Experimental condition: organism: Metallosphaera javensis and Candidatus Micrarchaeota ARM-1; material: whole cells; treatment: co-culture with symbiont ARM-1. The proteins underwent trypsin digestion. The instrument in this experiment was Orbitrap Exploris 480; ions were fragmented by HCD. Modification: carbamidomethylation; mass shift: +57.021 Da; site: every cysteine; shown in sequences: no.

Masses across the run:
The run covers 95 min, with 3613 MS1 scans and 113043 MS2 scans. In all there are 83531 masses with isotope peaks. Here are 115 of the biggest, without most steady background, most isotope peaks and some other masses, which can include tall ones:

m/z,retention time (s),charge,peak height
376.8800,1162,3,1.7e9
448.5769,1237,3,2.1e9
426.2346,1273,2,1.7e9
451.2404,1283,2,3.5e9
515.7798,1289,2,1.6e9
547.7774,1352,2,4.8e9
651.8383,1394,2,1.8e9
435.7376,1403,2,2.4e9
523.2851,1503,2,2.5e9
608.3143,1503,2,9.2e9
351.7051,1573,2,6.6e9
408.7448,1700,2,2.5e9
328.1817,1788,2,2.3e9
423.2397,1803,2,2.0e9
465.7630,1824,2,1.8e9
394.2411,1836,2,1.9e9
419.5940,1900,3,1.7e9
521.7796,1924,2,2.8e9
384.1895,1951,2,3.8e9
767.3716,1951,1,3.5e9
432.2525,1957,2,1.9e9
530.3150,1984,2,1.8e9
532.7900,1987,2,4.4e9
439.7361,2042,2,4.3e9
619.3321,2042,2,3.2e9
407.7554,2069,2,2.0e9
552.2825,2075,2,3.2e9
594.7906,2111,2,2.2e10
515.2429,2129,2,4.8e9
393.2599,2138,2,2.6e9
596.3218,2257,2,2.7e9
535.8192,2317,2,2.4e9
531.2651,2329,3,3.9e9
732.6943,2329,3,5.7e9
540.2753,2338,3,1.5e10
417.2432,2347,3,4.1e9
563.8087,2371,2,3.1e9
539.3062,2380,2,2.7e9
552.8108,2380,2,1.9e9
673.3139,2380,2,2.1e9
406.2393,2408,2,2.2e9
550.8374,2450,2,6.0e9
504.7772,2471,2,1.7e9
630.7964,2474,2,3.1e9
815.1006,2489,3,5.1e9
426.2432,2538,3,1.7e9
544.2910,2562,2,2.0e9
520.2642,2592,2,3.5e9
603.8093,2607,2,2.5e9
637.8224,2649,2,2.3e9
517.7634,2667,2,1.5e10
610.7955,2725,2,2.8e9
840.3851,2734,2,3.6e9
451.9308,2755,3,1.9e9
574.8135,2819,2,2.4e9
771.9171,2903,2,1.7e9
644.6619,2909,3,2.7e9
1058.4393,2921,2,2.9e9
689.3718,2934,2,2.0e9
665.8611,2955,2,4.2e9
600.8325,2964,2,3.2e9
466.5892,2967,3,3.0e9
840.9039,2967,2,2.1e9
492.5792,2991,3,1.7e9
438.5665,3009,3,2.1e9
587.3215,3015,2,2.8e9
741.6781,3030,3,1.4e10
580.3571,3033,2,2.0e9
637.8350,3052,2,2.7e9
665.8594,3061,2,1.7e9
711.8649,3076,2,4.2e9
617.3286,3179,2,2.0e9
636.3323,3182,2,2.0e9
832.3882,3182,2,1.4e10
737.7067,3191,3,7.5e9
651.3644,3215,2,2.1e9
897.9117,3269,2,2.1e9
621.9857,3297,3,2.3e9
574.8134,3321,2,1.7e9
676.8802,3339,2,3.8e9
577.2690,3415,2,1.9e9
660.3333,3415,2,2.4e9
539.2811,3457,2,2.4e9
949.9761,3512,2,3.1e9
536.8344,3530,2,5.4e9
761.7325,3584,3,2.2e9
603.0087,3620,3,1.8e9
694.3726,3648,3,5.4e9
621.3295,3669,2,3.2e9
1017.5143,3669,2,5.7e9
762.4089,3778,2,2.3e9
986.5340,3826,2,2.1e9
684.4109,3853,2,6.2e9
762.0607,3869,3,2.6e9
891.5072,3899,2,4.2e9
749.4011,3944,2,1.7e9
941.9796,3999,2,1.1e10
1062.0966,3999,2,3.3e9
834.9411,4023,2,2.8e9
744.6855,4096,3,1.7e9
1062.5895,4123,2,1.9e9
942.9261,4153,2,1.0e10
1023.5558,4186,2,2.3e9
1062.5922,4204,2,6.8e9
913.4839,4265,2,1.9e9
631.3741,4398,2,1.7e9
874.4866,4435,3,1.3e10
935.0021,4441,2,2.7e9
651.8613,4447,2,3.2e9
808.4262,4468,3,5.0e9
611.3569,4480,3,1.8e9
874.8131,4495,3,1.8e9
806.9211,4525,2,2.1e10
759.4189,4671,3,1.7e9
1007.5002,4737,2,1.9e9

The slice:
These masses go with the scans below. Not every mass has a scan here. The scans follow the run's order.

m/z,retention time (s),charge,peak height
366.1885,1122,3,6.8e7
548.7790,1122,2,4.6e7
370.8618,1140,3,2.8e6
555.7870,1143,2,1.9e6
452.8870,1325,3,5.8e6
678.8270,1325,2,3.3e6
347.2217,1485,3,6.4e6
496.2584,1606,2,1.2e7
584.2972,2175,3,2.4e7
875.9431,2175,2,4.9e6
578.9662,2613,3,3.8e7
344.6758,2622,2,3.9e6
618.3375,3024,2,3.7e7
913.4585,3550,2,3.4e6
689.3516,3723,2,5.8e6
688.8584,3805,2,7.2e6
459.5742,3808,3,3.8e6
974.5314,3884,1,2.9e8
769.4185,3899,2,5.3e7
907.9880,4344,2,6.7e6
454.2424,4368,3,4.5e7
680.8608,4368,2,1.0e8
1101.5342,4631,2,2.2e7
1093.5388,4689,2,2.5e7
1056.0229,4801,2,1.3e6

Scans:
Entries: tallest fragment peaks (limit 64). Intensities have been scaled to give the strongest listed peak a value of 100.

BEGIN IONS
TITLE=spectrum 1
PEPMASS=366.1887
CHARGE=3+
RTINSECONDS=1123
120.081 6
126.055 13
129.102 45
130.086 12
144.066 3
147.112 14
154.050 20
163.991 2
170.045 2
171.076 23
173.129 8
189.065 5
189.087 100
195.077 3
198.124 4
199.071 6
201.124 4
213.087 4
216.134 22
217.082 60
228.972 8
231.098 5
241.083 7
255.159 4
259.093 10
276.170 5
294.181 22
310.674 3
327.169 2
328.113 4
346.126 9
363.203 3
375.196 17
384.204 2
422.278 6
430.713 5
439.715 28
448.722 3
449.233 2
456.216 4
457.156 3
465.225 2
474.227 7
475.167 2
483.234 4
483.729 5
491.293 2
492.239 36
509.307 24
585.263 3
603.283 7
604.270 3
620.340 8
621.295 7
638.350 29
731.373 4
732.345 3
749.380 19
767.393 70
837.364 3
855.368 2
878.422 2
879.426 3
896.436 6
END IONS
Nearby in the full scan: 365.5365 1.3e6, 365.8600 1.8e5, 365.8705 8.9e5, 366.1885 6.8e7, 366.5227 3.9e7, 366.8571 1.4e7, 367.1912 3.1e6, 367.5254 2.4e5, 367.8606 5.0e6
What each peak is:
m/z 147.11: y1
m/z 294.18: y2
m/z 422.28: y3
m/z 509.31: y4
m/z 255.16: y4++
m/z 638.35: y5
m/z 767.39: y6
m/z 384.20: y6++
m/z 896.44: y7
m/z 448.72: y7++
m/z 492.24: y8++
m/z 201.12: b2
m/z 129.10: y1-H2O
m/z 130.09: y1-NH3
m/z 276.17: y2-H2O
m/z 491.29: y4-H2O
m/z 620.34: y5-H2O
m/z 310.67: y5-H2O++
m/z 749.38: y6-H2O
m/z 375.20: y6-H2O++
m/z 878.42: y7-H2O
m/z 439.72: y7-H2O++
m/z 483.23: y8-H2O++
m/z 483.73: y8-NH3++
m/z 173.13: a2
m/z 189.09: SE-CO internal
m/z 198.12: SK-H2O internal
m/z 199.07: SE-H2O internal
m/z 216.13: SK internal
m/z 217.08: SE internal
m/z 231.10: EE-CO internal
m/z 241.08: EE-H2O internal
m/z 259.09: EE internal
m/z 328.11: SEE-H2O internal
m/z 346.13: SEE internal
m/z 363.20: SKF internal
m/z 475.17: SEEE internal
m/z 120.08: imm(F)
Proposed sequence: ISEEESKFK [99%]

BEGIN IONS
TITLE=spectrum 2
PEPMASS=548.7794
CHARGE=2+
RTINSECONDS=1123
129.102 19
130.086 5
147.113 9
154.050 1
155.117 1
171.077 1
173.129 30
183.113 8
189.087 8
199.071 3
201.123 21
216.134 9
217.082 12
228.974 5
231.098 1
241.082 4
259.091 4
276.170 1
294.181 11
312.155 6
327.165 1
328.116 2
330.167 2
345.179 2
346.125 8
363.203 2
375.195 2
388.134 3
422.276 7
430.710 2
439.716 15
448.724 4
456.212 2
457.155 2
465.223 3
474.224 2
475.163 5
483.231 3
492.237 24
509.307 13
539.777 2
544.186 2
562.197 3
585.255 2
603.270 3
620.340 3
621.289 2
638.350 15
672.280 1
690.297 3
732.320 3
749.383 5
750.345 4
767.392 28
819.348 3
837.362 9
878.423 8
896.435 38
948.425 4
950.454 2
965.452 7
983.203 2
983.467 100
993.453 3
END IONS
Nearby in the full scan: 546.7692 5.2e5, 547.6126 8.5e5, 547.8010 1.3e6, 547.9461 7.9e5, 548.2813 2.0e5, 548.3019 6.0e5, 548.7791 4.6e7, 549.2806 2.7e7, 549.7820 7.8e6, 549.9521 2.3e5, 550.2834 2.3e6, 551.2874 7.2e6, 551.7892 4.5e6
Same neutral mass as scan 1, at another charge and at about the same time. Shared peaks include that scan's y2, y3, y4, y5, y6, y7, y7++ and y8++.
What each peak is:
m/z 147.11: y1
m/z 294.18: y2
m/z 422.28: y3
m/z 509.31: y4
m/z 638.35: y5
m/z 767.39: y6
m/z 896.44: y7
m/z 448.72: y7++
m/z 983.47: y8
m/z 492.24: y8++
m/z 201.12: b2
m/z 330.17: b3
m/z 950.45: b8
m/z 129.10: y1-H2O
m/z 130.09: y1-NH3
m/z 276.17: y2-H2O
m/z 620.34: y5-H2O
m/z 749.38: y6-H2O
m/z 375.20: y6-H2O++
m/z 878.42: y7-H2O
m/z 439.72: y7-H2O++
m/z 965.45: y8-H2O
m/z 483.23: y8-H2O++
m/z 183.11: b2-H2O
m/z 312.16: b3-H2O
m/z 173.13: a2
m/z 539.78: prec-H2O++
m/z 189.09: SE-CO internal
m/z 199.07: SE-H2O internal
m/z 216.13: SK internal
m/z 217.08: SE internal
m/z 231.10: EE-CO internal
m/z 241.08: EE-H2O internal
m/z 259.09: EE internal
m/z 327.17: ESK-H2O internal
m/z 328.12: SEE-H2O internal
m/z 345.18: ESK internal
m/z 346.13: SEE internal
m/z 363.20: SKF internal
m/z 388.13: EEE internal
Proposed sequence: ISEEESKFK [99%]

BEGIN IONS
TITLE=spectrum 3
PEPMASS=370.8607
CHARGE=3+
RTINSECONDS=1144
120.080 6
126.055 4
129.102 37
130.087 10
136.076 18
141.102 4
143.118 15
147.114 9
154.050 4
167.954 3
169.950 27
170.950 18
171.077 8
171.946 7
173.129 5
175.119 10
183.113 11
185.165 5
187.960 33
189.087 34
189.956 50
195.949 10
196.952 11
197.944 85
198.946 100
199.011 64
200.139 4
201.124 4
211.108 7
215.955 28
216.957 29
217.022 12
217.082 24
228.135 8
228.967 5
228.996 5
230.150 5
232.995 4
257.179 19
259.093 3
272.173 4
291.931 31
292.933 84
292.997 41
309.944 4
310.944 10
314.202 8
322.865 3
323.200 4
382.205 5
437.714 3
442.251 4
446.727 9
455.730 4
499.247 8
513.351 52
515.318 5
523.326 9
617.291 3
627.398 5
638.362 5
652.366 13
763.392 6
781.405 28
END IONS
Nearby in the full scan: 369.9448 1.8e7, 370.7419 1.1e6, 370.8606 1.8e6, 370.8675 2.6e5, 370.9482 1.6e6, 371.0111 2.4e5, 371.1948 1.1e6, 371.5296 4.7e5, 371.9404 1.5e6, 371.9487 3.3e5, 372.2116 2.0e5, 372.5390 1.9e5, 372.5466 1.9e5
What each peak is:
m/z 147.11: y1
m/z 523.33: y4
m/z 652.37: y5
m/z 781.41: y6
m/z 455.73: y7++
m/z 499.25: y8++
m/z 201.12: b2
m/z 129.10: y1-H2O
m/z 130.09: y1-NH3
m/z 763.39: y6-H2O
m/z 382.21: y6-H2O++
m/z 446.73: y7-H2O++
m/z 183.11: b2-H2O
m/z 173.13: a2
m/z 120.08: imm(F)
Proposed sequence: ISEEESK(me)FK [35%]

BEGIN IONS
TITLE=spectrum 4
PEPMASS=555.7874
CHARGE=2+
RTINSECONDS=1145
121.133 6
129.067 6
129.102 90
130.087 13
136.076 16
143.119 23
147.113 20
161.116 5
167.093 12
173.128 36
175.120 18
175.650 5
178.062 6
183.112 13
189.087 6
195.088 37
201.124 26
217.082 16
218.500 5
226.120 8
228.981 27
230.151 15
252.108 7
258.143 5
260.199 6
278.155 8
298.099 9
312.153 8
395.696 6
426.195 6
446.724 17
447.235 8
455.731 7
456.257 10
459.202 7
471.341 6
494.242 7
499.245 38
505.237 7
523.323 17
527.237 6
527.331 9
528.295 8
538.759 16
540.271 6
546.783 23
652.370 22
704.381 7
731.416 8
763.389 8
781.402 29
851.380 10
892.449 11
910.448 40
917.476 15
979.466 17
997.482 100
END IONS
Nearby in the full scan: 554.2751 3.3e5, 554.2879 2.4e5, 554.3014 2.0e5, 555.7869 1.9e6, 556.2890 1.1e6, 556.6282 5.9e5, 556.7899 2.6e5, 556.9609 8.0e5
Relative to scan 1, the neutral mass is about 14.02 Da heavier. Shared peaks include scan 1's b2 and y1. Shifted by that mass, divided by the ion's charge: that scan's y4 to 523.32, y5 to 652.37, y6 to 781.40, y7 to 910.45, y7++ to 455.73.
What each peak is:
m/z 147.11: y1
m/z 523.32: y4
m/z 652.37: y5
m/z 781.40: y6
m/z 910.45: y7
m/z 455.73: y7++
m/z 997.48: y8
m/z 499.25: y8++
m/z 201.12: b2
m/z 459.20: b4
m/z 129.10: y1-H2O
m/z 130.09: y1-NH3
m/z 763.39: y6-H2O
m/z 892.45: y7-H2O
m/z 446.72: y7-H2O++
m/z 979.47: y8-H2O
m/z 183.11: b2-H2O
m/z 312.15: b3-H2O
m/z 173.13: a2
m/z 546.78: prec-H2O++
m/z 189.09: SE-CO internal
m/z 217.08: SE internal
m/z 230.15: SK(me) internal
Proposed sequence: ISEEESK(me)FK [85%]

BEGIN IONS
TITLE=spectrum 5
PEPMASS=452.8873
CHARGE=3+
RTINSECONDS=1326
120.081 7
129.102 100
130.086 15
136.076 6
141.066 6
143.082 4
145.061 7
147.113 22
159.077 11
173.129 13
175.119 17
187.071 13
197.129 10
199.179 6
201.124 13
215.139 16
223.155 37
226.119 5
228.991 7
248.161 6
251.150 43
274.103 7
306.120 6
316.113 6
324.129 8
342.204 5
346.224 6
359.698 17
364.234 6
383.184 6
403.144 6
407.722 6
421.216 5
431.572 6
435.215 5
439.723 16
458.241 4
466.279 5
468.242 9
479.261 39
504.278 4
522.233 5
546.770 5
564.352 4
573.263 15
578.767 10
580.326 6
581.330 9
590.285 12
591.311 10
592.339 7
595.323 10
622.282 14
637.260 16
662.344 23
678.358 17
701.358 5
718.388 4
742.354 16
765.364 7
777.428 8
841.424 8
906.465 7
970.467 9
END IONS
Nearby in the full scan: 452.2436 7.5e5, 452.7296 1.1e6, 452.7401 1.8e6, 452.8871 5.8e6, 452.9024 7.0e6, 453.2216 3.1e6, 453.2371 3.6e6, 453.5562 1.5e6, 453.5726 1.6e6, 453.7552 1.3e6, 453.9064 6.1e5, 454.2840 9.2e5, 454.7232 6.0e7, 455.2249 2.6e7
What each peak is:
m/z 175.12: y1
m/z 466.28: y3
m/z 595.32: y4
m/z 742.35: y5
m/z 841.42: y6
m/z 421.22: y6++
m/z 970.47: y7
m/z 578.77: y9++
m/z 622.28: y10++
m/z 201.12: b2
m/z 678.36: y5-CH4SO
m/z 777.43: y6-CH4SO
m/z 906.47: y7-CH4SO
m/z 546.77: y9-CH4SO++
m/z 590.29: y10-CH4SO++
m/z 173.13: a2
m/z 136.08: imm(Y)
Proposed sequence: LSGEEVM(ox)EYKR [99%]

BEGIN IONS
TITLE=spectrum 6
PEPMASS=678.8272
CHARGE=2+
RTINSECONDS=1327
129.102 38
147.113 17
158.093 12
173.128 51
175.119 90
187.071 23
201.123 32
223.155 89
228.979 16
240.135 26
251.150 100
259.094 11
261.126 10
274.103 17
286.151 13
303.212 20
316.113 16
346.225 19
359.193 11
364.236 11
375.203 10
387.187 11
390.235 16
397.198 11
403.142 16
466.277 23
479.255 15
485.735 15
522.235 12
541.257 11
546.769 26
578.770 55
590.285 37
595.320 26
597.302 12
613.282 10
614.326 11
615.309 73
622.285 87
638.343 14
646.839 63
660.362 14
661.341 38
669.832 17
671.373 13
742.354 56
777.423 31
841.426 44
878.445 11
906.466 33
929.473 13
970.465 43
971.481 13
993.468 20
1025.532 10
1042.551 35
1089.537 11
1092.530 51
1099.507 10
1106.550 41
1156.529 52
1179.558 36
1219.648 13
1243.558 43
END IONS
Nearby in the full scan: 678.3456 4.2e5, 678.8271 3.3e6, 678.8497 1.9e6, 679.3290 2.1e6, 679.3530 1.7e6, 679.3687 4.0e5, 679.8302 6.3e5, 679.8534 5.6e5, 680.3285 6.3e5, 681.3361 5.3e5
Same neutral mass as scan 5, in a different charge state and at about the same time. The peaks in common include that scan's y1, y3, y4, y5, y6, y7, y9++ and y10++.
What each peak is:
m/z 175.12: y1
m/z 303.21: y2
m/z 466.28: y3
m/z 595.32: y4
m/z 742.35: y5
m/z 841.43: y6
m/z 970.47: y7
m/z 485.74: y7++
m/z 1099.51: y8
m/z 1156.53: y9
m/z 578.77: y9++
m/z 1243.56: y10
m/z 622.29: y10++
m/z 201.12: b2
m/z 387.19: b4
m/z 158.09: y1-NH3
m/z 777.42: y6-CH4SO
m/z 906.47: y7-CH4SO
m/z 541.26: y8-H2O++
m/z 1092.53: y9-CH4SO
m/z 546.77: y9-CH4SO++
m/z 1179.56: y10-CH4SO
m/z 590.29: y10-CH4SO++
m/z 613.28: y10-H2O++
m/z 240.14: b3-H2O
m/z 173.13: a2
m/z 359.19: a4
m/z 187.07: GE internal
m/z 259.09: EE internal
m/z 274.10: SGE internal
m/z 316.11: GEE internal
Proposed sequence: LSGEEVM(ox)EYKR [99%]

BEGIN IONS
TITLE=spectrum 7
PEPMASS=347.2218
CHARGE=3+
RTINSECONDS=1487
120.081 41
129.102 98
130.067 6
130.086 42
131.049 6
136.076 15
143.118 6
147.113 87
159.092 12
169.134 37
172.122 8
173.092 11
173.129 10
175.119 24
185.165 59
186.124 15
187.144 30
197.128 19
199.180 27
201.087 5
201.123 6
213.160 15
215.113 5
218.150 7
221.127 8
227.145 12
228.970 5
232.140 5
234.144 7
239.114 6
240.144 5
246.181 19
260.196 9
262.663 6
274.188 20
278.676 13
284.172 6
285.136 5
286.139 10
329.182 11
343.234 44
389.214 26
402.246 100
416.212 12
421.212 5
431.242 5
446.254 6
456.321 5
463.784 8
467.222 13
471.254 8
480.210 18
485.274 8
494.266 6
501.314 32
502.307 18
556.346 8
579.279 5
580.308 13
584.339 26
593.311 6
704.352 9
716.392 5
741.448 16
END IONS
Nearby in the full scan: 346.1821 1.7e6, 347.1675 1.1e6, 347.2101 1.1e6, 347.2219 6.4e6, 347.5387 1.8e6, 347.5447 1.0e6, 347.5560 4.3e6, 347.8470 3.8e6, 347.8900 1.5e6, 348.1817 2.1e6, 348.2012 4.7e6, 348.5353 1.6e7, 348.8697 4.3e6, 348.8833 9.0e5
What each peak is:
m/z 147.11: y1
m/z 246.18: y2
m/z 343.23: y3
m/z 172.12: y3++
m/z 456.32: y4
m/z 741.45: y7
m/z 463.78: y9++
m/z 485.27: b5
m/z 584.34: b6
m/z 129.10: y1-H2O
m/z 130.09: y1-NH3
m/z 143.12: a2
m/z 556.35: a6
m/z 286.14: GEV internal
Proposed sequence: IGKGEVIPVK [99%]

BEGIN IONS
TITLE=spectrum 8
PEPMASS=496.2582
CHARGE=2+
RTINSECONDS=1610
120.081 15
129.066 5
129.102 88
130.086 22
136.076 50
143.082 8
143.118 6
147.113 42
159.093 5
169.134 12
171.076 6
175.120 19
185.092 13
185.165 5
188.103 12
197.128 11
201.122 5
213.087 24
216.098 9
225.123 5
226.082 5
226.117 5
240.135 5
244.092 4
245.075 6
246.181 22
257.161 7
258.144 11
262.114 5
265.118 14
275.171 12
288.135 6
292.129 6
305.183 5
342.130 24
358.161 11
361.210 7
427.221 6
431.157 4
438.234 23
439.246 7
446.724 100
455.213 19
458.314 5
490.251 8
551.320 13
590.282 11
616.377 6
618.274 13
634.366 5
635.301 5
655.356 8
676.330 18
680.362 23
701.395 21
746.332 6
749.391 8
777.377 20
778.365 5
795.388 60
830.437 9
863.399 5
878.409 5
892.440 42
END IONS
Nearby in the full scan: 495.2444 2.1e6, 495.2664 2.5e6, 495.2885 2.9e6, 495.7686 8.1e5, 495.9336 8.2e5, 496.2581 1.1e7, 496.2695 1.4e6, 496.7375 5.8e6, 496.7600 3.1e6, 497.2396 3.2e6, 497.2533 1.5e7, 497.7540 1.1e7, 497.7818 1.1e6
What each peak is:
m/z 147.11: y1
m/z 275.17: y2
m/z 438.23: y3
m/z 551.32: y4
m/z 680.36: y5
m/z 795.39: y6
m/z 892.44: y7
m/z 446.72: y7++
m/z 197.13: b2
m/z 129.10: y1-H2O
m/z 130.09: y1-NH3
m/z 257.16: y2-H2O
m/z 258.14: y2-NH3
m/z 777.38: y6-H2O
m/z 778.37: y6-NH3
m/z 169.13: a2
m/z 185.09: PD-CO internal
m/z 213.09: PD internal
m/z 245.08: DE internal
m/z 292.13: YQ internal
m/z 342.13: PDE internal
m/z 358.16: DEL internal
m/z 455.21: PDEL internal
m/z 618.27: PDELY internal
m/z 746.33: PDELYQ internal
m/z 136.08: imm(Y)
Proposed sequence: VPDELYQK [99%]

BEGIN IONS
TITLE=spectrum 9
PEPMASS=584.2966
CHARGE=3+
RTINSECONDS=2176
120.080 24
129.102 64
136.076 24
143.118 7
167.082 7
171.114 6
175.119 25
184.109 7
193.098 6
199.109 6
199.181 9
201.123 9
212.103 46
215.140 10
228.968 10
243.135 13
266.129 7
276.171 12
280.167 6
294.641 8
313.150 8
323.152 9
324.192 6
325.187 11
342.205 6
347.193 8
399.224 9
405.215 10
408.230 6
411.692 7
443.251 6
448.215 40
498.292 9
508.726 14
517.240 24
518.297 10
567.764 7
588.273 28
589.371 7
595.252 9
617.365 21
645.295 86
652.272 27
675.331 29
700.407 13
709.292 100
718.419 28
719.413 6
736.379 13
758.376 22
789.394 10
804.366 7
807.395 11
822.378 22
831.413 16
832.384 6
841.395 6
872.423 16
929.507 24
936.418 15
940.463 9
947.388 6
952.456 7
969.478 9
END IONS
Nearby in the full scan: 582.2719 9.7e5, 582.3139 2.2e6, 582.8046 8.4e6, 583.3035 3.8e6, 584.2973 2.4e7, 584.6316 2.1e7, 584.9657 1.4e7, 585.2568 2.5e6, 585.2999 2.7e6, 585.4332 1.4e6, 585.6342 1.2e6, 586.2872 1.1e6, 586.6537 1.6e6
What each peak is:
m/z 175.12: y1
m/z 448.22: y4
m/z 595.25: y5
m/z 652.27: y6
m/z 709.29: y7
m/z 822.38: y8
m/z 411.69: y8++
m/z 936.42: y9
m/z 517.24: y10++
m/z 567.76: y11++
m/z 276.17: b2
m/z 405.22: b3
m/z 518.30: b4
m/z 617.37: b5
m/z 718.42: b6
m/z 929.51: b8
m/z 588.27: y6-CH4SO
m/z 645.30: y7-CH4SO
m/z 758.38: y8-CH4SO
m/z 804.37: y8-H2O
m/z 872.42: y9-CH4SO
m/z 969.48: y10-CH4SO
m/z 508.73: y10-NH3++
m/z 700.41: b6-H2O
m/z 589.37: a5
m/z 143.12: LG-CO internal
m/z 171.11: LG internal
m/z 184.11: PN-CO internal
m/z 199.11: TP internal
m/z 201.12: VT internal
m/z 212.10: PN internal
m/z 215.14: EL-CO internal
m/z 243.14: EL internal
m/z 313.15: TPN internal
m/z 324.19: ELV-H2O internal
m/z 325.19: PNL internal
m/z 342.21: ELV internal
m/z 443.25: ELVT internal
m/z 120.08: imm(F)
Proposed sequence: FKELVTPNLGGM(ox)GSER [99%]

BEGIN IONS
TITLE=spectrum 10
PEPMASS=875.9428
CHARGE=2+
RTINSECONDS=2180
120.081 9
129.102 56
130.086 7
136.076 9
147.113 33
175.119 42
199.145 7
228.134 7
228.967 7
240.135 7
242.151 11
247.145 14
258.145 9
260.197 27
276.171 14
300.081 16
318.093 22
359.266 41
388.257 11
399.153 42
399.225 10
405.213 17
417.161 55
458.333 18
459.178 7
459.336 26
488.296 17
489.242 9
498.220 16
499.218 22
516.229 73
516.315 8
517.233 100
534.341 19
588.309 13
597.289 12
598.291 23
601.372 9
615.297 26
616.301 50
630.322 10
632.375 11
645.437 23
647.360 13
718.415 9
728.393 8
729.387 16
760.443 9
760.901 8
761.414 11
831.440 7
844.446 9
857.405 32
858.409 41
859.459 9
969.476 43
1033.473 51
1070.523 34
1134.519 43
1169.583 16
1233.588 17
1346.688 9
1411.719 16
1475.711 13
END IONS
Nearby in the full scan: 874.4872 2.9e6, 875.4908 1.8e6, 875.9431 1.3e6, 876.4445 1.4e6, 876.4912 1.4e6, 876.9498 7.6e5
The same neutral mass as scan 9, at another charge and at about the same time. Recurring here: that scan's b2, b3, b6 and y1.
What each peak is:
m/z 175.12: y1
m/z 1033.47: y10
m/z 1134.52: y11
m/z 1233.59: y12
m/z 1475.71: y14
m/z 276.17: b2
m/z 405.21: b3
m/z 718.42: b6
m/z 969.48: y10-CH4SO
m/z 1070.52: y11-CH4SO
m/z 1169.58: y12-CH4SO
m/z 1411.72: y14-CH4SO
m/z 228.13: LGG internal
m/z 120.08: imm(F)
Proposed sequence: FKELVTPNLGGM(ox)GSER [90%]

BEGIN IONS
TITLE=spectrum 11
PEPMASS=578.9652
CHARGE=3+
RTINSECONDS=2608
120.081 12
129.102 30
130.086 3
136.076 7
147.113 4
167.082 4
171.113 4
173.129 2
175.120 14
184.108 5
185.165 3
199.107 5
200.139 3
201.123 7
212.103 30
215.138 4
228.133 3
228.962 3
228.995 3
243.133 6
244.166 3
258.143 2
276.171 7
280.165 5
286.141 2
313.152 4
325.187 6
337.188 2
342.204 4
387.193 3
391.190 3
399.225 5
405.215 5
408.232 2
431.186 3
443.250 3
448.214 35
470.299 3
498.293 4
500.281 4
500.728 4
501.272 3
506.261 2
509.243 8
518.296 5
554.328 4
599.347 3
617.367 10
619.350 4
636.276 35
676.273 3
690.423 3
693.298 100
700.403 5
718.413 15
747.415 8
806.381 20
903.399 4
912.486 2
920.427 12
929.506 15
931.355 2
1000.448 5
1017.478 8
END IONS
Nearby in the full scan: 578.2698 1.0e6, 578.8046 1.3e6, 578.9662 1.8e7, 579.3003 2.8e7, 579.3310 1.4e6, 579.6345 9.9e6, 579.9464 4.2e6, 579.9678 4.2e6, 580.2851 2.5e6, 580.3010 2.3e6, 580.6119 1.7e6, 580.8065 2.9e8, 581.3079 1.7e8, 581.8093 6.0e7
Against scan 9, the neutral mass is about 15.99 Da lighter. Shared peaks include scan 9's b2, b3, b4, b5, b6, b8, y1 and y4. Moved by the same mass, divided by the ion's charge: scan 9's y6 to 636.28, y7 to 693.30, y8 to 806.38, y9 to 920.43, y10++ to 509.24.
What each peak is:
m/z 175.12: y1
m/z 391.19: y3
m/z 448.21: y4
m/z 636.28: y6
m/z 693.30: y7
m/z 806.38: y8
m/z 920.43: y9
m/z 1017.48: y10
m/z 509.24: y10++
m/z 276.17: b2
m/z 405.22: b3
m/z 518.30: b4
m/z 617.37: b5
m/z 718.41: b6
m/z 408.23: b7++
m/z 929.51: b8
m/z 431.19: y4-NH3
m/z 676.27: y7-NH3
m/z 903.40: y9-NH3
m/z 1000.45: y10-NH3
m/z 500.73: y10-NH3++
m/z 500.28: b4-H2O
m/z 501.27: b4-NH3
m/z 700.40: b6-H2O
m/z 912.49: b8-NH3
m/z 171.11: LG internal
m/z 173.13: VT-CO internal
m/z 184.11: PN-CO internal
m/z 199.11: TP internal
m/z 200.14: NL-CO internal
m/z 201.12: VT internal
m/z 212.10: PN internal
m/z 215.14: EL-CO internal
m/z 228.13: NL internal
m/z 243.13: EL internal
m/z 258.14: KE internal
m/z 313.15: TPN internal
m/z 325.19: PNL internal
m/z 342.20: ELV internal
m/z 443.25: ELVT internal
m/z 470.30: KELV internal
m/z 120.08: imm(F)
Proposed sequence: FKELVTPNLGGMGSER [98%]

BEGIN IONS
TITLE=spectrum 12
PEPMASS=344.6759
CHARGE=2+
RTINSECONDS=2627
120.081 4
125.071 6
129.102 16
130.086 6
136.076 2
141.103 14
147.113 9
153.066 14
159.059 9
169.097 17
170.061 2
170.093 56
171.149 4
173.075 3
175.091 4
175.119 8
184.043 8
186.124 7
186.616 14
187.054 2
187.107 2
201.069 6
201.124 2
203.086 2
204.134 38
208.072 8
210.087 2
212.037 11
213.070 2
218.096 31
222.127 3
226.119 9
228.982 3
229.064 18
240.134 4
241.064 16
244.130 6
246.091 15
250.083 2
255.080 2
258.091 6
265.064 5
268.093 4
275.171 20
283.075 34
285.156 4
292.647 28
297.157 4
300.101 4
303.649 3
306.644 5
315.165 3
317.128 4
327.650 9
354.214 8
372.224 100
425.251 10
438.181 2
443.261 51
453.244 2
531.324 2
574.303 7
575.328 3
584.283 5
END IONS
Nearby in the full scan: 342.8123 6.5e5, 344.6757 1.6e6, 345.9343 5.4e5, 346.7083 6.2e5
What each peak is:
m/z 147.11: y1
m/z 204.13: y2
m/z 275.17: y3
m/z 372.22: y4
m/z 186.62: y4++
m/z 443.26: y5
m/z 574.30: y6
m/z 246.09: b2
m/z 317.13: b3
m/z 129.10: y1-H2O
m/z 130.09: y1-NH3
m/z 186.12: y2-H2O
m/z 187.11: y2-NH3
m/z 354.21: y4-H2O
m/z 229.06: b2-NH3
m/z 300.10: b3-NH3
m/z 218.10: a2
m/z 141.10: AP-CO internal
m/z 169.10: AP internal
m/z 175.09: MA-CO internal
m/z 203.09: MA internal
m/z 226.12: PAG internal
m/z 240.13: APA internal
m/z 297.16: APAG internal
Proposed sequence: NMAPAGK [99%]

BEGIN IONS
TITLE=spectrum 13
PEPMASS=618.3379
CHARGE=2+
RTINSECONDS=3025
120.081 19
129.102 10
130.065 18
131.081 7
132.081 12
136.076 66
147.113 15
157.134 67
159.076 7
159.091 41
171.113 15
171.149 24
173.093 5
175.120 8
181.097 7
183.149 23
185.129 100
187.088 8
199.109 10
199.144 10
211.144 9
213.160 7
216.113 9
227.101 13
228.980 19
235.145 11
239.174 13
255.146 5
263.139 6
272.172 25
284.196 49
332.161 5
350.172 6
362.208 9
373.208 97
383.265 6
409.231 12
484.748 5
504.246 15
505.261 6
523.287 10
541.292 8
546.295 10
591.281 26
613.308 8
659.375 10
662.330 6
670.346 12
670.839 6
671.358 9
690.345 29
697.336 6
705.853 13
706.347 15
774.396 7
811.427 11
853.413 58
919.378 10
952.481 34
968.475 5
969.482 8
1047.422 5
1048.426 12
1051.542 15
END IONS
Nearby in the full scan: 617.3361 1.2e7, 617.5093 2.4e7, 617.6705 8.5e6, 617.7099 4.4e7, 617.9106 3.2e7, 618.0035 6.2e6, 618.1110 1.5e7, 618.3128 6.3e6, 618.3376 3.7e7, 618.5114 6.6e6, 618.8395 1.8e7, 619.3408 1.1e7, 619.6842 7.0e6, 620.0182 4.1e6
What each peak is:
m/z 147.11: y1
m/z 373.21: y3
m/z 504.25: y4
m/z 591.28: y5
m/z 690.35: y6
m/z 853.41: y7
m/z 952.48: y8
m/z 1051.54: y9
m/z 185.13: b2
m/z 284.20: b3
m/z 383.27: b4
m/z 129.10: y1-H2O
m/z 157.13: a2
m/z 171.15: VV-CO internal
m/z 199.11: PE-CO internal
m/z 199.14: VV internal
m/z 213.16: LV internal
m/z 227.10: PE internal
m/z 235.15: VY-CO internal
m/z 263.14: VY internal
m/z 332.16: YVS-H2O internal
m/z 350.17: YVS internal
m/z 362.21: VVY internal
m/z 136.08: imm(Y)
Proposed sequence: ALVVYVSMPEK [99%]

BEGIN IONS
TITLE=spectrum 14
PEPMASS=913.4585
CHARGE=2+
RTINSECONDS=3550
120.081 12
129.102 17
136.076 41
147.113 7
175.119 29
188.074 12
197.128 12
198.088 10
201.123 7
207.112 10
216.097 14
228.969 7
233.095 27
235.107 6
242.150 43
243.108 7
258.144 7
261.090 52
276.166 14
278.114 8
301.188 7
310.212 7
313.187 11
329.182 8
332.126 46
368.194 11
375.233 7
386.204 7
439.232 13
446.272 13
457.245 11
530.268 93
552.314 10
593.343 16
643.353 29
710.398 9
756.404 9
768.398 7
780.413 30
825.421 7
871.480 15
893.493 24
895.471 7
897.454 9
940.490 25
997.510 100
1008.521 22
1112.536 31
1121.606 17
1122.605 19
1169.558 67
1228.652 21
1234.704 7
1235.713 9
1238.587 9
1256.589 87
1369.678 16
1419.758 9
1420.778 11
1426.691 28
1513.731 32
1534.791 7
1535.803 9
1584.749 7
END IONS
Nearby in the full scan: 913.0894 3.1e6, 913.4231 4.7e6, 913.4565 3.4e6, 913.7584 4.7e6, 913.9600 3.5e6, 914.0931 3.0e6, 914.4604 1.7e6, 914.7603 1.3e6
What each peak is:
m/z 175.12: y1
m/z 276.17: y2
m/z 375.23: y3
m/z 446.27: y4
m/z 593.34: y5
m/z 756.40: y6
m/z 940.49: y8
m/z 997.51: y9
m/z 1112.54: y10
m/z 1169.56: y11
m/z 1256.59: y12
m/z 1369.68: y13
m/z 1426.69: y14
m/z 1513.73: y15
m/z 1584.75: y16
m/z 242.15: b3
m/z 313.19: b4
m/z 457.25: b6
m/z 825.42: y7-H2O
m/z 1238.59: y12-H2O
m/z 439.23: b6-H2O
m/z 552.31: b7-H2O
m/z 198.09: ASG-H2O internal
m/z 201.12: LS internal
m/z 216.10: ASG internal
m/z 258.14: SGL internal
m/z 329.18: LASG internal
m/z 120.08: imm(F)
m/z 136.08: imm(Y)
Proposed sequence: GALASGLSGN(deam)GPSYFAVTR [99%]

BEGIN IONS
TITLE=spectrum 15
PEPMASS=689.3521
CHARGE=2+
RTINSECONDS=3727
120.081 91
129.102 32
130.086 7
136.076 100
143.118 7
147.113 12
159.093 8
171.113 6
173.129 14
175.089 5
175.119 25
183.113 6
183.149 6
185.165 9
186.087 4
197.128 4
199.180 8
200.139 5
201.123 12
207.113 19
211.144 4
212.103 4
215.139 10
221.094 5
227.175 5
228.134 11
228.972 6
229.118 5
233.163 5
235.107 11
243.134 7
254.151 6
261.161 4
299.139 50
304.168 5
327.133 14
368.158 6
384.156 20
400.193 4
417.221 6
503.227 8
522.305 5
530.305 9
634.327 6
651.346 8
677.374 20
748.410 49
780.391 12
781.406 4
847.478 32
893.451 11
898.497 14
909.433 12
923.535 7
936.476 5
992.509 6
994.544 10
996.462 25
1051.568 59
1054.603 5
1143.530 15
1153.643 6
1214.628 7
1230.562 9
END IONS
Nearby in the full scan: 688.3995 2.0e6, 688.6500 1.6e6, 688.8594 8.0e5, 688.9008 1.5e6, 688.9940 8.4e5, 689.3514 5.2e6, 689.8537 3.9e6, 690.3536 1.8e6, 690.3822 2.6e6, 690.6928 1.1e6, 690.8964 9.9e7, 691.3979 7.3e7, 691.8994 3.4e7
What each peak is:
m/z 175.12: y1
m/z 417.22: y3
m/z 530.31: y4
m/z 677.37: y5
m/z 748.41: y6
m/z 847.48: y7
m/z 994.54: y8
m/z 1051.57: y9
m/z 1214.63: y10
m/z 327.13: b2
m/z 384.16: b3
m/z 400.19: y3-NH3
m/z 299.14: a2
m/z 143.12: VA-CO internal
m/z 171.11: VA internal
m/z 200.14: IN-CO internal
m/z 221.09: YG internal
m/z 228.13: IN internal
m/z 233.16: FI-CO internal
m/z 261.16: FI internal
m/z 304.17: GFV internal
m/z 368.16: YGF internal
m/z 120.08: imm(F)
m/z 136.08: imm(Y)
Proposed sequence: YYGFVAFINQR [99%]

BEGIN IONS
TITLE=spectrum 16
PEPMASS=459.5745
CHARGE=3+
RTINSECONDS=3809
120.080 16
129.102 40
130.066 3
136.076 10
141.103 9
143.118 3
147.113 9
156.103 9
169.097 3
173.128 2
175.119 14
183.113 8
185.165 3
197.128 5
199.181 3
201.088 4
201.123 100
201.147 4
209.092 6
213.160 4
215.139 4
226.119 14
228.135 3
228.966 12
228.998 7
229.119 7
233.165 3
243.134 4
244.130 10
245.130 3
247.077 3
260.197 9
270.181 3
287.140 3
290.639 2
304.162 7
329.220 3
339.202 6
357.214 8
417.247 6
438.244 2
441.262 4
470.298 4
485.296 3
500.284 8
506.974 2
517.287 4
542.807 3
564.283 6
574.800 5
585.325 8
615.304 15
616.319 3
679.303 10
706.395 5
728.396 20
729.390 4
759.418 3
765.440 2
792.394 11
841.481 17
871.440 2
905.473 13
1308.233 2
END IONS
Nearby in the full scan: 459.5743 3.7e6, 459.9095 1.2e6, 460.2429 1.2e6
What each peak is:
m/z 175.12: y1
m/z 304.16: y2
m/z 417.25: y3
m/z 564.28: y4
m/z 679.30: y5
m/z 792.39: y6
m/z 905.47: y7
m/z 517.29: y8++
m/z 574.80: y9++
m/z 229.12: b2
m/z 585.33: b5
m/z 287.14: y2-NH3
m/z 500.28: y4-CH4SO
m/z 728.40: y6-CH4SO
m/z 841.48: y7-CH4SO
m/z 542.81: y9-CH4SO++
m/z 201.12: a2
m/z 438.24: prec-CH4SO+++
m/z 357.21: IDK internal
m/z 470.30: IDKL internal
Proposed sequence: DIDKLLDM(ox)LER [99%]

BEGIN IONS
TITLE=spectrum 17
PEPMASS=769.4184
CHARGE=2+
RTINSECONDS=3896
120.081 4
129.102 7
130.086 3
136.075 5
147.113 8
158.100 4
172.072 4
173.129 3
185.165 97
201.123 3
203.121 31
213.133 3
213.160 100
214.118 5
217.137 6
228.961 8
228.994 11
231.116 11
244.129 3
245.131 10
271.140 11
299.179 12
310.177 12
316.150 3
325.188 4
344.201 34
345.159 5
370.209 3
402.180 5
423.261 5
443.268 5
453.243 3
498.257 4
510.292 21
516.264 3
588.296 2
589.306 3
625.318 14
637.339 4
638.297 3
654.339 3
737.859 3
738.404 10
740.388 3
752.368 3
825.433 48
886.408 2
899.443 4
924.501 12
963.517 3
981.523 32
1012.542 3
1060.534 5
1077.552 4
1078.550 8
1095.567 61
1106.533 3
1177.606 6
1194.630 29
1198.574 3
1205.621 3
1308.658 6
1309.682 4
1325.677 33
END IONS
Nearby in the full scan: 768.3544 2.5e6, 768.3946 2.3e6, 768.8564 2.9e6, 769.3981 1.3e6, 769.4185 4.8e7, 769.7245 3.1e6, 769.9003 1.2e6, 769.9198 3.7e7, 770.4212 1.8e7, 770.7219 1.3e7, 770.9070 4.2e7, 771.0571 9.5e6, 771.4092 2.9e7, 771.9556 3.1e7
What each peak is:
m/z 147.11: y1
m/z 310.18: y2
m/z 423.26: y3
m/z 510.29: y4
m/z 625.32: y5
m/z 738.40: y6
m/z 825.43: y7
m/z 924.50: y8
m/z 981.52: y9
m/z 1095.57: y10
m/z 1194.63: y11
m/z 1325.68: y12
m/z 213.16: b2
m/z 344.20: b3
m/z 443.27: b4
m/z 129.10: y1-H2O
m/z 130.09: y1-NH3
m/z 963.52: y9-H2O
m/z 1077.55: y10-H2O
m/z 1078.55: y10-NH3
m/z 1177.61: y11-NH3
m/z 589.31: y11-NH3++
m/z 1308.66: y12-NH3
m/z 654.34: y12-H2O++
m/z 185.17: a2
m/z 172.07: NG internal
m/z 173.13: SL-CO internal
m/z 201.12: SL internal
m/z 203.12: MV-CO internal
m/z 214.12: VN internal
m/z 217.14: IM-CO internal
m/z 231.12: MV internal
m/z 244.13: GVS internal
m/z 245.13: IM internal
m/z 271.14: VNG internal
m/z 316.15: SLD internal
m/z 345.16: MVN internal
m/z 370.21: VNGV internal
m/z 402.18: MVNG internal
m/z 136.08: imm(Y)
Proposed sequence: VIMVNGVSLDSLYK [99%]

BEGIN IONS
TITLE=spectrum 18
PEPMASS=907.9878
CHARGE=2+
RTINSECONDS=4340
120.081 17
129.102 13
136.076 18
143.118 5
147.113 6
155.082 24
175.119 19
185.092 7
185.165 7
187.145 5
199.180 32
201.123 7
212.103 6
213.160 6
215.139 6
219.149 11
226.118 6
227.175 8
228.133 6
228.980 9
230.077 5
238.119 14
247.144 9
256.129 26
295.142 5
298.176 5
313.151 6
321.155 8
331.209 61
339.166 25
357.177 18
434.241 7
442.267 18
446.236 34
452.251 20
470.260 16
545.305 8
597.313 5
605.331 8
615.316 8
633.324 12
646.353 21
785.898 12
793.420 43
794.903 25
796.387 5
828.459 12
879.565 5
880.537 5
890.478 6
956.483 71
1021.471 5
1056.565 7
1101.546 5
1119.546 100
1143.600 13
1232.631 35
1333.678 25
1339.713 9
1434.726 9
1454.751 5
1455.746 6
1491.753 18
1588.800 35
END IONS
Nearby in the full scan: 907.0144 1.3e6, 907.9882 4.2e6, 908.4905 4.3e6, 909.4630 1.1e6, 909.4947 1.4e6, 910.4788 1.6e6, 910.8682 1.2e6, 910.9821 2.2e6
What each peak is:
m/z 175.12: y1
m/z 331.21: y3
m/z 446.24: y4
m/z 545.31: y5
m/z 646.35: y6
m/z 793.42: y7
m/z 956.48: y8
m/z 1119.55: y9
m/z 1232.63: y10
m/z 1333.68: y11
m/z 1434.73: y12
m/z 1491.75: y13
m/z 1588.80: y14
m/z 794.90: y14++
m/z 227.18: b2
m/z 1101.55: y9-H2O
m/z 785.90: y14-H2O++
m/z 199.18: a2
m/z 155.08: PG internal
m/z 187.15: TL-CO internal
m/z 201.12: TV internal
m/z 215.14: TL internal
m/z 238.12: PGT-H2O internal
m/z 256.13: PGT internal
m/z 357.18: PGTT internal
m/z 470.26: PGTTL internal
m/z 633.32: PGTTLY internal
m/z 120.08: imm(F)
m/z 136.08: imm(Y)
Proposed sequence: LLPGTTLYYFTVN(deam)GVR [99%]

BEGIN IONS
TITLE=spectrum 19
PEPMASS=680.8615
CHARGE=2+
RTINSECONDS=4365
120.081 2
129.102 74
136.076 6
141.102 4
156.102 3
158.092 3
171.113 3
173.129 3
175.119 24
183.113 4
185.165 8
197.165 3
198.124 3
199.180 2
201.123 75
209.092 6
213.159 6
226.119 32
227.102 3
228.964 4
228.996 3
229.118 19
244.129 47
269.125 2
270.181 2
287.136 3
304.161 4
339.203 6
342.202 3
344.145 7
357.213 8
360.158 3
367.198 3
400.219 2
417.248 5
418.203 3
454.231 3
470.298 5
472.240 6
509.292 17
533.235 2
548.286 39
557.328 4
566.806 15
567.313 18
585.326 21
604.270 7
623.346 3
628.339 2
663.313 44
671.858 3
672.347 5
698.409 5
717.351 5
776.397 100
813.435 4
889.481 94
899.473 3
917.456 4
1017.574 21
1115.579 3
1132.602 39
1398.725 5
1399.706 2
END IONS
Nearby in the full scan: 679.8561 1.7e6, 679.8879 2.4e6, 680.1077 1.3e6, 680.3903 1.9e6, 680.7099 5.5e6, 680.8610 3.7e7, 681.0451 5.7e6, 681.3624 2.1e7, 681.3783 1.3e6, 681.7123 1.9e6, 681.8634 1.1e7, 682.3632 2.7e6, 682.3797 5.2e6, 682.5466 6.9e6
Compared with scan 16, this peptide measures about 15.99 Da lighter. Shared peaks include scan 16's b2, b5, y1, y2 and y3. Moved by the same mass, divided by the ion's charge: scan 16's y4 to 548.29, y5 to 663.31, y6 to 776.40, y7 to 889.48, y8++ to 509.29.
What each peak is:
m/z 175.12: y1
m/z 304.16: y2
m/z 417.25: y3
m/z 548.29: y4
m/z 663.31: y5
m/z 776.40: y6
m/z 889.48: y7
m/z 1017.57: y8
m/z 509.29: y8++
m/z 1132.60: y9
m/z 566.81: y9++
m/z 623.35: y10++
m/z 229.12: b2
m/z 344.15: b3
m/z 472.24: b4
m/z 585.33: b5
m/z 698.41: b6
m/z 813.44: b7
m/z 158.09: y1-NH3
m/z 287.14: y2-NH3
m/z 400.22: y3-NH3
m/z 1115.58: y9-NH3
m/z 454.23: b4-H2O
m/z 567.31: b5-H2O
m/z 201.12: a2
m/z 557.33: a5
m/z 671.86: prec-H2O++
m/z 672.35: prec-NH3++
m/z 244.13: DK internal
m/z 342.20: LLD internal
m/z 357.21: IDK internal
m/z 360.16: LDM internal
m/z 470.30: IDKL internal
Proposed sequence: DIDKLLDMLER [99%]

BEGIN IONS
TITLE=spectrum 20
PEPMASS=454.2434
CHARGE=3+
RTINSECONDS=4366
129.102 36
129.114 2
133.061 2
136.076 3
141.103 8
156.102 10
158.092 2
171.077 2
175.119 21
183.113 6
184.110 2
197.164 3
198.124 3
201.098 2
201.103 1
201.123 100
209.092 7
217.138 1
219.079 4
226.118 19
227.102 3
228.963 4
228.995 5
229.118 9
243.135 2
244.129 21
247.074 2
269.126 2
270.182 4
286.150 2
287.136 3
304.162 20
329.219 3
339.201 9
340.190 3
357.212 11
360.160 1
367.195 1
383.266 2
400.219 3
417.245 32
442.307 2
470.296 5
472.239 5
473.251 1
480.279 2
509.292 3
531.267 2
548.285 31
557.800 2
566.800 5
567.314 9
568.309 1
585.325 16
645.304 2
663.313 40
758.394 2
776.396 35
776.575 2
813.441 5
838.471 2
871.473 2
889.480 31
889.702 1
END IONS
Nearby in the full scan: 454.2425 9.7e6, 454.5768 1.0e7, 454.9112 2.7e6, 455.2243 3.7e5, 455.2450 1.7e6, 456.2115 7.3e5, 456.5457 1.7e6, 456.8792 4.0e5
The same neutral mass as scan 19, in a different charge state and at about the same time. Recurring here: scan 19's y2, y3, y4, y5, y6, y7, y8++ and y9++.
What each peak is:
m/z 175.12: y1
m/z 304.16: y2
m/z 417.25: y3
m/z 548.29: y4
m/z 663.31: y5
m/z 776.40: y6
m/z 889.48: y7
m/z 509.29: y8++
m/z 566.80: y9++
m/z 229.12: b2
m/z 472.24: b4
m/z 585.33: b5
m/z 813.44: b7
m/z 158.09: y1-NH3
m/z 286.15: y2-H2O
m/z 287.14: y2-NH3
m/z 400.22: y3-NH3
m/z 645.30: y5-H2O
m/z 871.47: y7-H2O
m/z 557.80: y9-H2O++
m/z 567.31: b5-H2O
m/z 201.12: a2
m/z 219.08: DM-CO internal
m/z 243.14: LE internal
m/z 244.13: DK internal
m/z 247.07: DM internal
m/z 357.21: IDK internal
m/z 360.16: LDM internal
m/z 470.30: IDKL internal
m/z 129.11: imm(R)
Proposed sequence: DIDKLLDMLER [99%]

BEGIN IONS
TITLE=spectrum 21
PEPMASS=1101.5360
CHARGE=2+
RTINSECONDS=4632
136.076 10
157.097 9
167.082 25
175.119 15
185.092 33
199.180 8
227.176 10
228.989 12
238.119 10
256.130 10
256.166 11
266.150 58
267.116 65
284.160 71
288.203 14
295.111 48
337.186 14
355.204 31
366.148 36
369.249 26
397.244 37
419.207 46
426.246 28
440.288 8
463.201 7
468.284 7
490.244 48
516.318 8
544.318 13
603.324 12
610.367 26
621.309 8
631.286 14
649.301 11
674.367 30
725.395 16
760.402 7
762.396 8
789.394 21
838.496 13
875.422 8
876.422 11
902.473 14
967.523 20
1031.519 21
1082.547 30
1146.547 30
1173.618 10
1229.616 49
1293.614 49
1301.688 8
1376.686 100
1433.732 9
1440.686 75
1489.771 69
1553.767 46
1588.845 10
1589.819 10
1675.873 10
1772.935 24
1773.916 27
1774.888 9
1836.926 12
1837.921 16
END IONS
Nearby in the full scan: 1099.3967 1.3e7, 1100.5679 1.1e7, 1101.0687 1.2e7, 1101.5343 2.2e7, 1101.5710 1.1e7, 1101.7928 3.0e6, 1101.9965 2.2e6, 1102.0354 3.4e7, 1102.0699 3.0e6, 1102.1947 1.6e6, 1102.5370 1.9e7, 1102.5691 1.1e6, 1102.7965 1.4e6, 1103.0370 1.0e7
What each peak is:
m/z 175.12: y1
m/z 419.21: y3
m/z 490.24: y4
m/z 603.32: y5
m/z 674.37: y6
m/z 789.39: y7
m/z 902.47: y8
m/z 1031.52: y9
m/z 1146.55: y10
m/z 1293.61: y11
m/z 1440.69: y12
m/z 1553.77: y13
m/z 1836.93: y16
m/z 295.11: b2
m/z 366.15: b3
m/z 463.20: b4
m/z 649.30: b6
m/z 426.25: y4-CH4SO
m/z 610.37: y6-CH4SO
m/z 725.40: y7-CH4SO
m/z 967.52: y9-CH4SO
m/z 1082.55: y10-CH4SO
m/z 1229.62: y11-CH4SO
m/z 1376.69: y12-CH4SO
m/z 1489.77: y13-CH4SO
m/z 1588.85: y14-CH4SO
m/z 1675.87: y15-CH4SO
m/z 631.29: b6-H2O
m/z 267.12: a2
m/z 621.31: a6
m/z 238.12: APS-H2O internal
m/z 256.13: APS internal
m/z 256.17: AIA internal
m/z 266.15: PSV-H2O internal
m/z 284.16: PSV internal
m/z 397.24: PSVI internal
m/z 136.08: imm(Y)
m/z 1837.92: y16 M+1
Proposed sequence: MYAPSVIFFDEIDAIAPM(ox)R [99%]

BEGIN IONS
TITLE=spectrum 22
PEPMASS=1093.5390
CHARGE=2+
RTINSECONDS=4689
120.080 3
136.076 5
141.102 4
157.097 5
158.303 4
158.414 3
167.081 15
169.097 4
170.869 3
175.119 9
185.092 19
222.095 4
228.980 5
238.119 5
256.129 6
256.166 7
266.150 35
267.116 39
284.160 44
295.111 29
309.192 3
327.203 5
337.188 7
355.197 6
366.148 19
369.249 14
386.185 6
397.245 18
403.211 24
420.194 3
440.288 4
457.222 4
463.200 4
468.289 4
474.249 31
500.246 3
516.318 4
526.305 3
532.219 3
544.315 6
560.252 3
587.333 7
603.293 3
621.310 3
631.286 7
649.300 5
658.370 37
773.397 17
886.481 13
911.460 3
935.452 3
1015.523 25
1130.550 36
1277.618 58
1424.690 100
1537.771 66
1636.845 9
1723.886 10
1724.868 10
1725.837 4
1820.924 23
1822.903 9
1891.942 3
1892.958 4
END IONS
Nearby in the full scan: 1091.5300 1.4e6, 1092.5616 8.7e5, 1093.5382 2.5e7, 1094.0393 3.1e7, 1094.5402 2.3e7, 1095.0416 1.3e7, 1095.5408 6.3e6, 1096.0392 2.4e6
Relative to scan 21, the neutral mass is about 15.99 Da lighter. The peaks in common include that scan's b2, b3, b4, b6 and y1. Moved by the same mass: scan 21's y3 to 403.21, y4 to 474.25, y5 to 587.33, y6 to 658.37, y7 to 773.40.
What each peak is:
m/z 175.12: y1
m/z 403.21: y3
m/z 474.25: y4
m/z 587.33: y5
m/z 658.37: y6
m/z 773.40: y7
m/z 886.48: y8
m/z 1015.52: y9
m/z 1130.55: y10
m/z 1277.62: y11
m/z 1424.69: y12
m/z 1537.77: y13
m/z 1636.85: y14
m/z 1723.89: y15
m/z 1820.92: y16
m/z 295.11: b2
m/z 366.15: b3
m/z 463.20: b4
m/z 649.30: b6
m/z 386.19: y3-NH3
m/z 457.22: y4-NH3
m/z 532.22: b5-H2O
m/z 631.29: b6-H2O
m/z 267.12: a2
m/z 621.31: a6
m/z 141.10: AP-CO internal
m/z 157.10: PS-CO internal
m/z 167.08: PS-H2O internal
m/z 169.10: AP internal
m/z 185.09: PS internal
m/z 238.12: APS-H2O internal
m/z 256.13: APS internal
m/z 256.17: AIA internal
m/z 266.15: PSV-H2O internal
m/z 284.16: PSV internal
m/z 355.20: APSV internal
m/z 397.25: PSVI internal
m/z 544.32: PSVIF internal
m/z 120.08: imm(F)
m/z 136.08: imm(Y)
Proposed sequence: MYAPSVIFFDEIDAIAPMR [99%]

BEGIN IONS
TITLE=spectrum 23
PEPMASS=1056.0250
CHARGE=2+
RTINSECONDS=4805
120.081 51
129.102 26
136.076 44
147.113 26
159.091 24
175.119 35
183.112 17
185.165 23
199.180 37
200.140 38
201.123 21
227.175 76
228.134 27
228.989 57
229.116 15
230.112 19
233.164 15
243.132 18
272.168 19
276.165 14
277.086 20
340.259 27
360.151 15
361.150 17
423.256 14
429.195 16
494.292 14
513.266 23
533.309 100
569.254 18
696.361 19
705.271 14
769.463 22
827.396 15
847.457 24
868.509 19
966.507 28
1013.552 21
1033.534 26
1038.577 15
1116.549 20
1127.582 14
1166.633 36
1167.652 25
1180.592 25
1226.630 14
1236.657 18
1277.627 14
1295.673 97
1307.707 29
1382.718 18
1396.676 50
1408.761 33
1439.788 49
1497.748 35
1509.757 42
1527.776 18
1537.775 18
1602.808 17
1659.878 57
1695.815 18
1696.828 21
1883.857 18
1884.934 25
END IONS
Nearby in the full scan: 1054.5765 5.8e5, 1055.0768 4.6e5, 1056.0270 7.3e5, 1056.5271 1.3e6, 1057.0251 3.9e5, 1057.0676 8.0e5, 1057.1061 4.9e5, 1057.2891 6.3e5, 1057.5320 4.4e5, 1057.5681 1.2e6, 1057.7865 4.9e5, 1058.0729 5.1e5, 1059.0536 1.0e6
What each peak is:
m/z 175.12: y1
m/z 276.17: y2
m/z 847.46: y7
m/z 1033.53: y8
m/z 1180.59: y9
m/z 1396.68: y11
m/z 1509.76: y12
m/z 1695.82: y13
m/z 228.13: b2
m/z 1277.63: y10-H2O
m/z 200.14: a2
m/z 120.08: imm(F)
m/z 159.09: imm(W)
m/z 1696.83: y13 M+1
Proposed sequence: QVSTWLTDFWSLLEETR [99%]

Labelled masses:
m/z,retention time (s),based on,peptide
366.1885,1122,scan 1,ISEEESKFK
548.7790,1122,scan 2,ISEEESKFK
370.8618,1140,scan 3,ISEEESK(me)FK (only a guess)
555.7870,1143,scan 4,ISEEESK(me)FK
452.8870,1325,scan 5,LSGEEVM(ox)EYKR
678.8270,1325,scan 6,LSGEEVM(ox)EYKR
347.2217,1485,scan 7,IGKGEVIPVK
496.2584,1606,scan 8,VPDELYQK
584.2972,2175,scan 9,FKELVTPNLGGM(ox)GSER
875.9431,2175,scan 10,FKELVTPNLGGM(ox)GSER
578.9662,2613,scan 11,FKELVTPNLGGMGSER
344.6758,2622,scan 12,NMAPAGK
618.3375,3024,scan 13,ALVVYVSMPEK
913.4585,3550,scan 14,GALASGLSGN(deam)GPSYFAVTR
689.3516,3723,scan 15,YYGFVAFINQR
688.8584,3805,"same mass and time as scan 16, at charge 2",DIDKLLDM(ox)LER
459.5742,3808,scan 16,DIDKLLDM(ox)LER
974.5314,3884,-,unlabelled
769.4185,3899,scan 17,VIMVNGVSLDSLYK
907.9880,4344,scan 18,LLPGTTLYYFTVN(deam)GVR
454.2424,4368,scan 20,DIDKLLDMLER
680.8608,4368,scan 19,DIDKLLDMLER
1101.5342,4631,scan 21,MYAPSVIFFDEIDAIAPM(ox)R
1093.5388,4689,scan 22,MYAPSVIFFDEIDAIAPMR
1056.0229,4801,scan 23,QVSTWLTDFWSLLEETR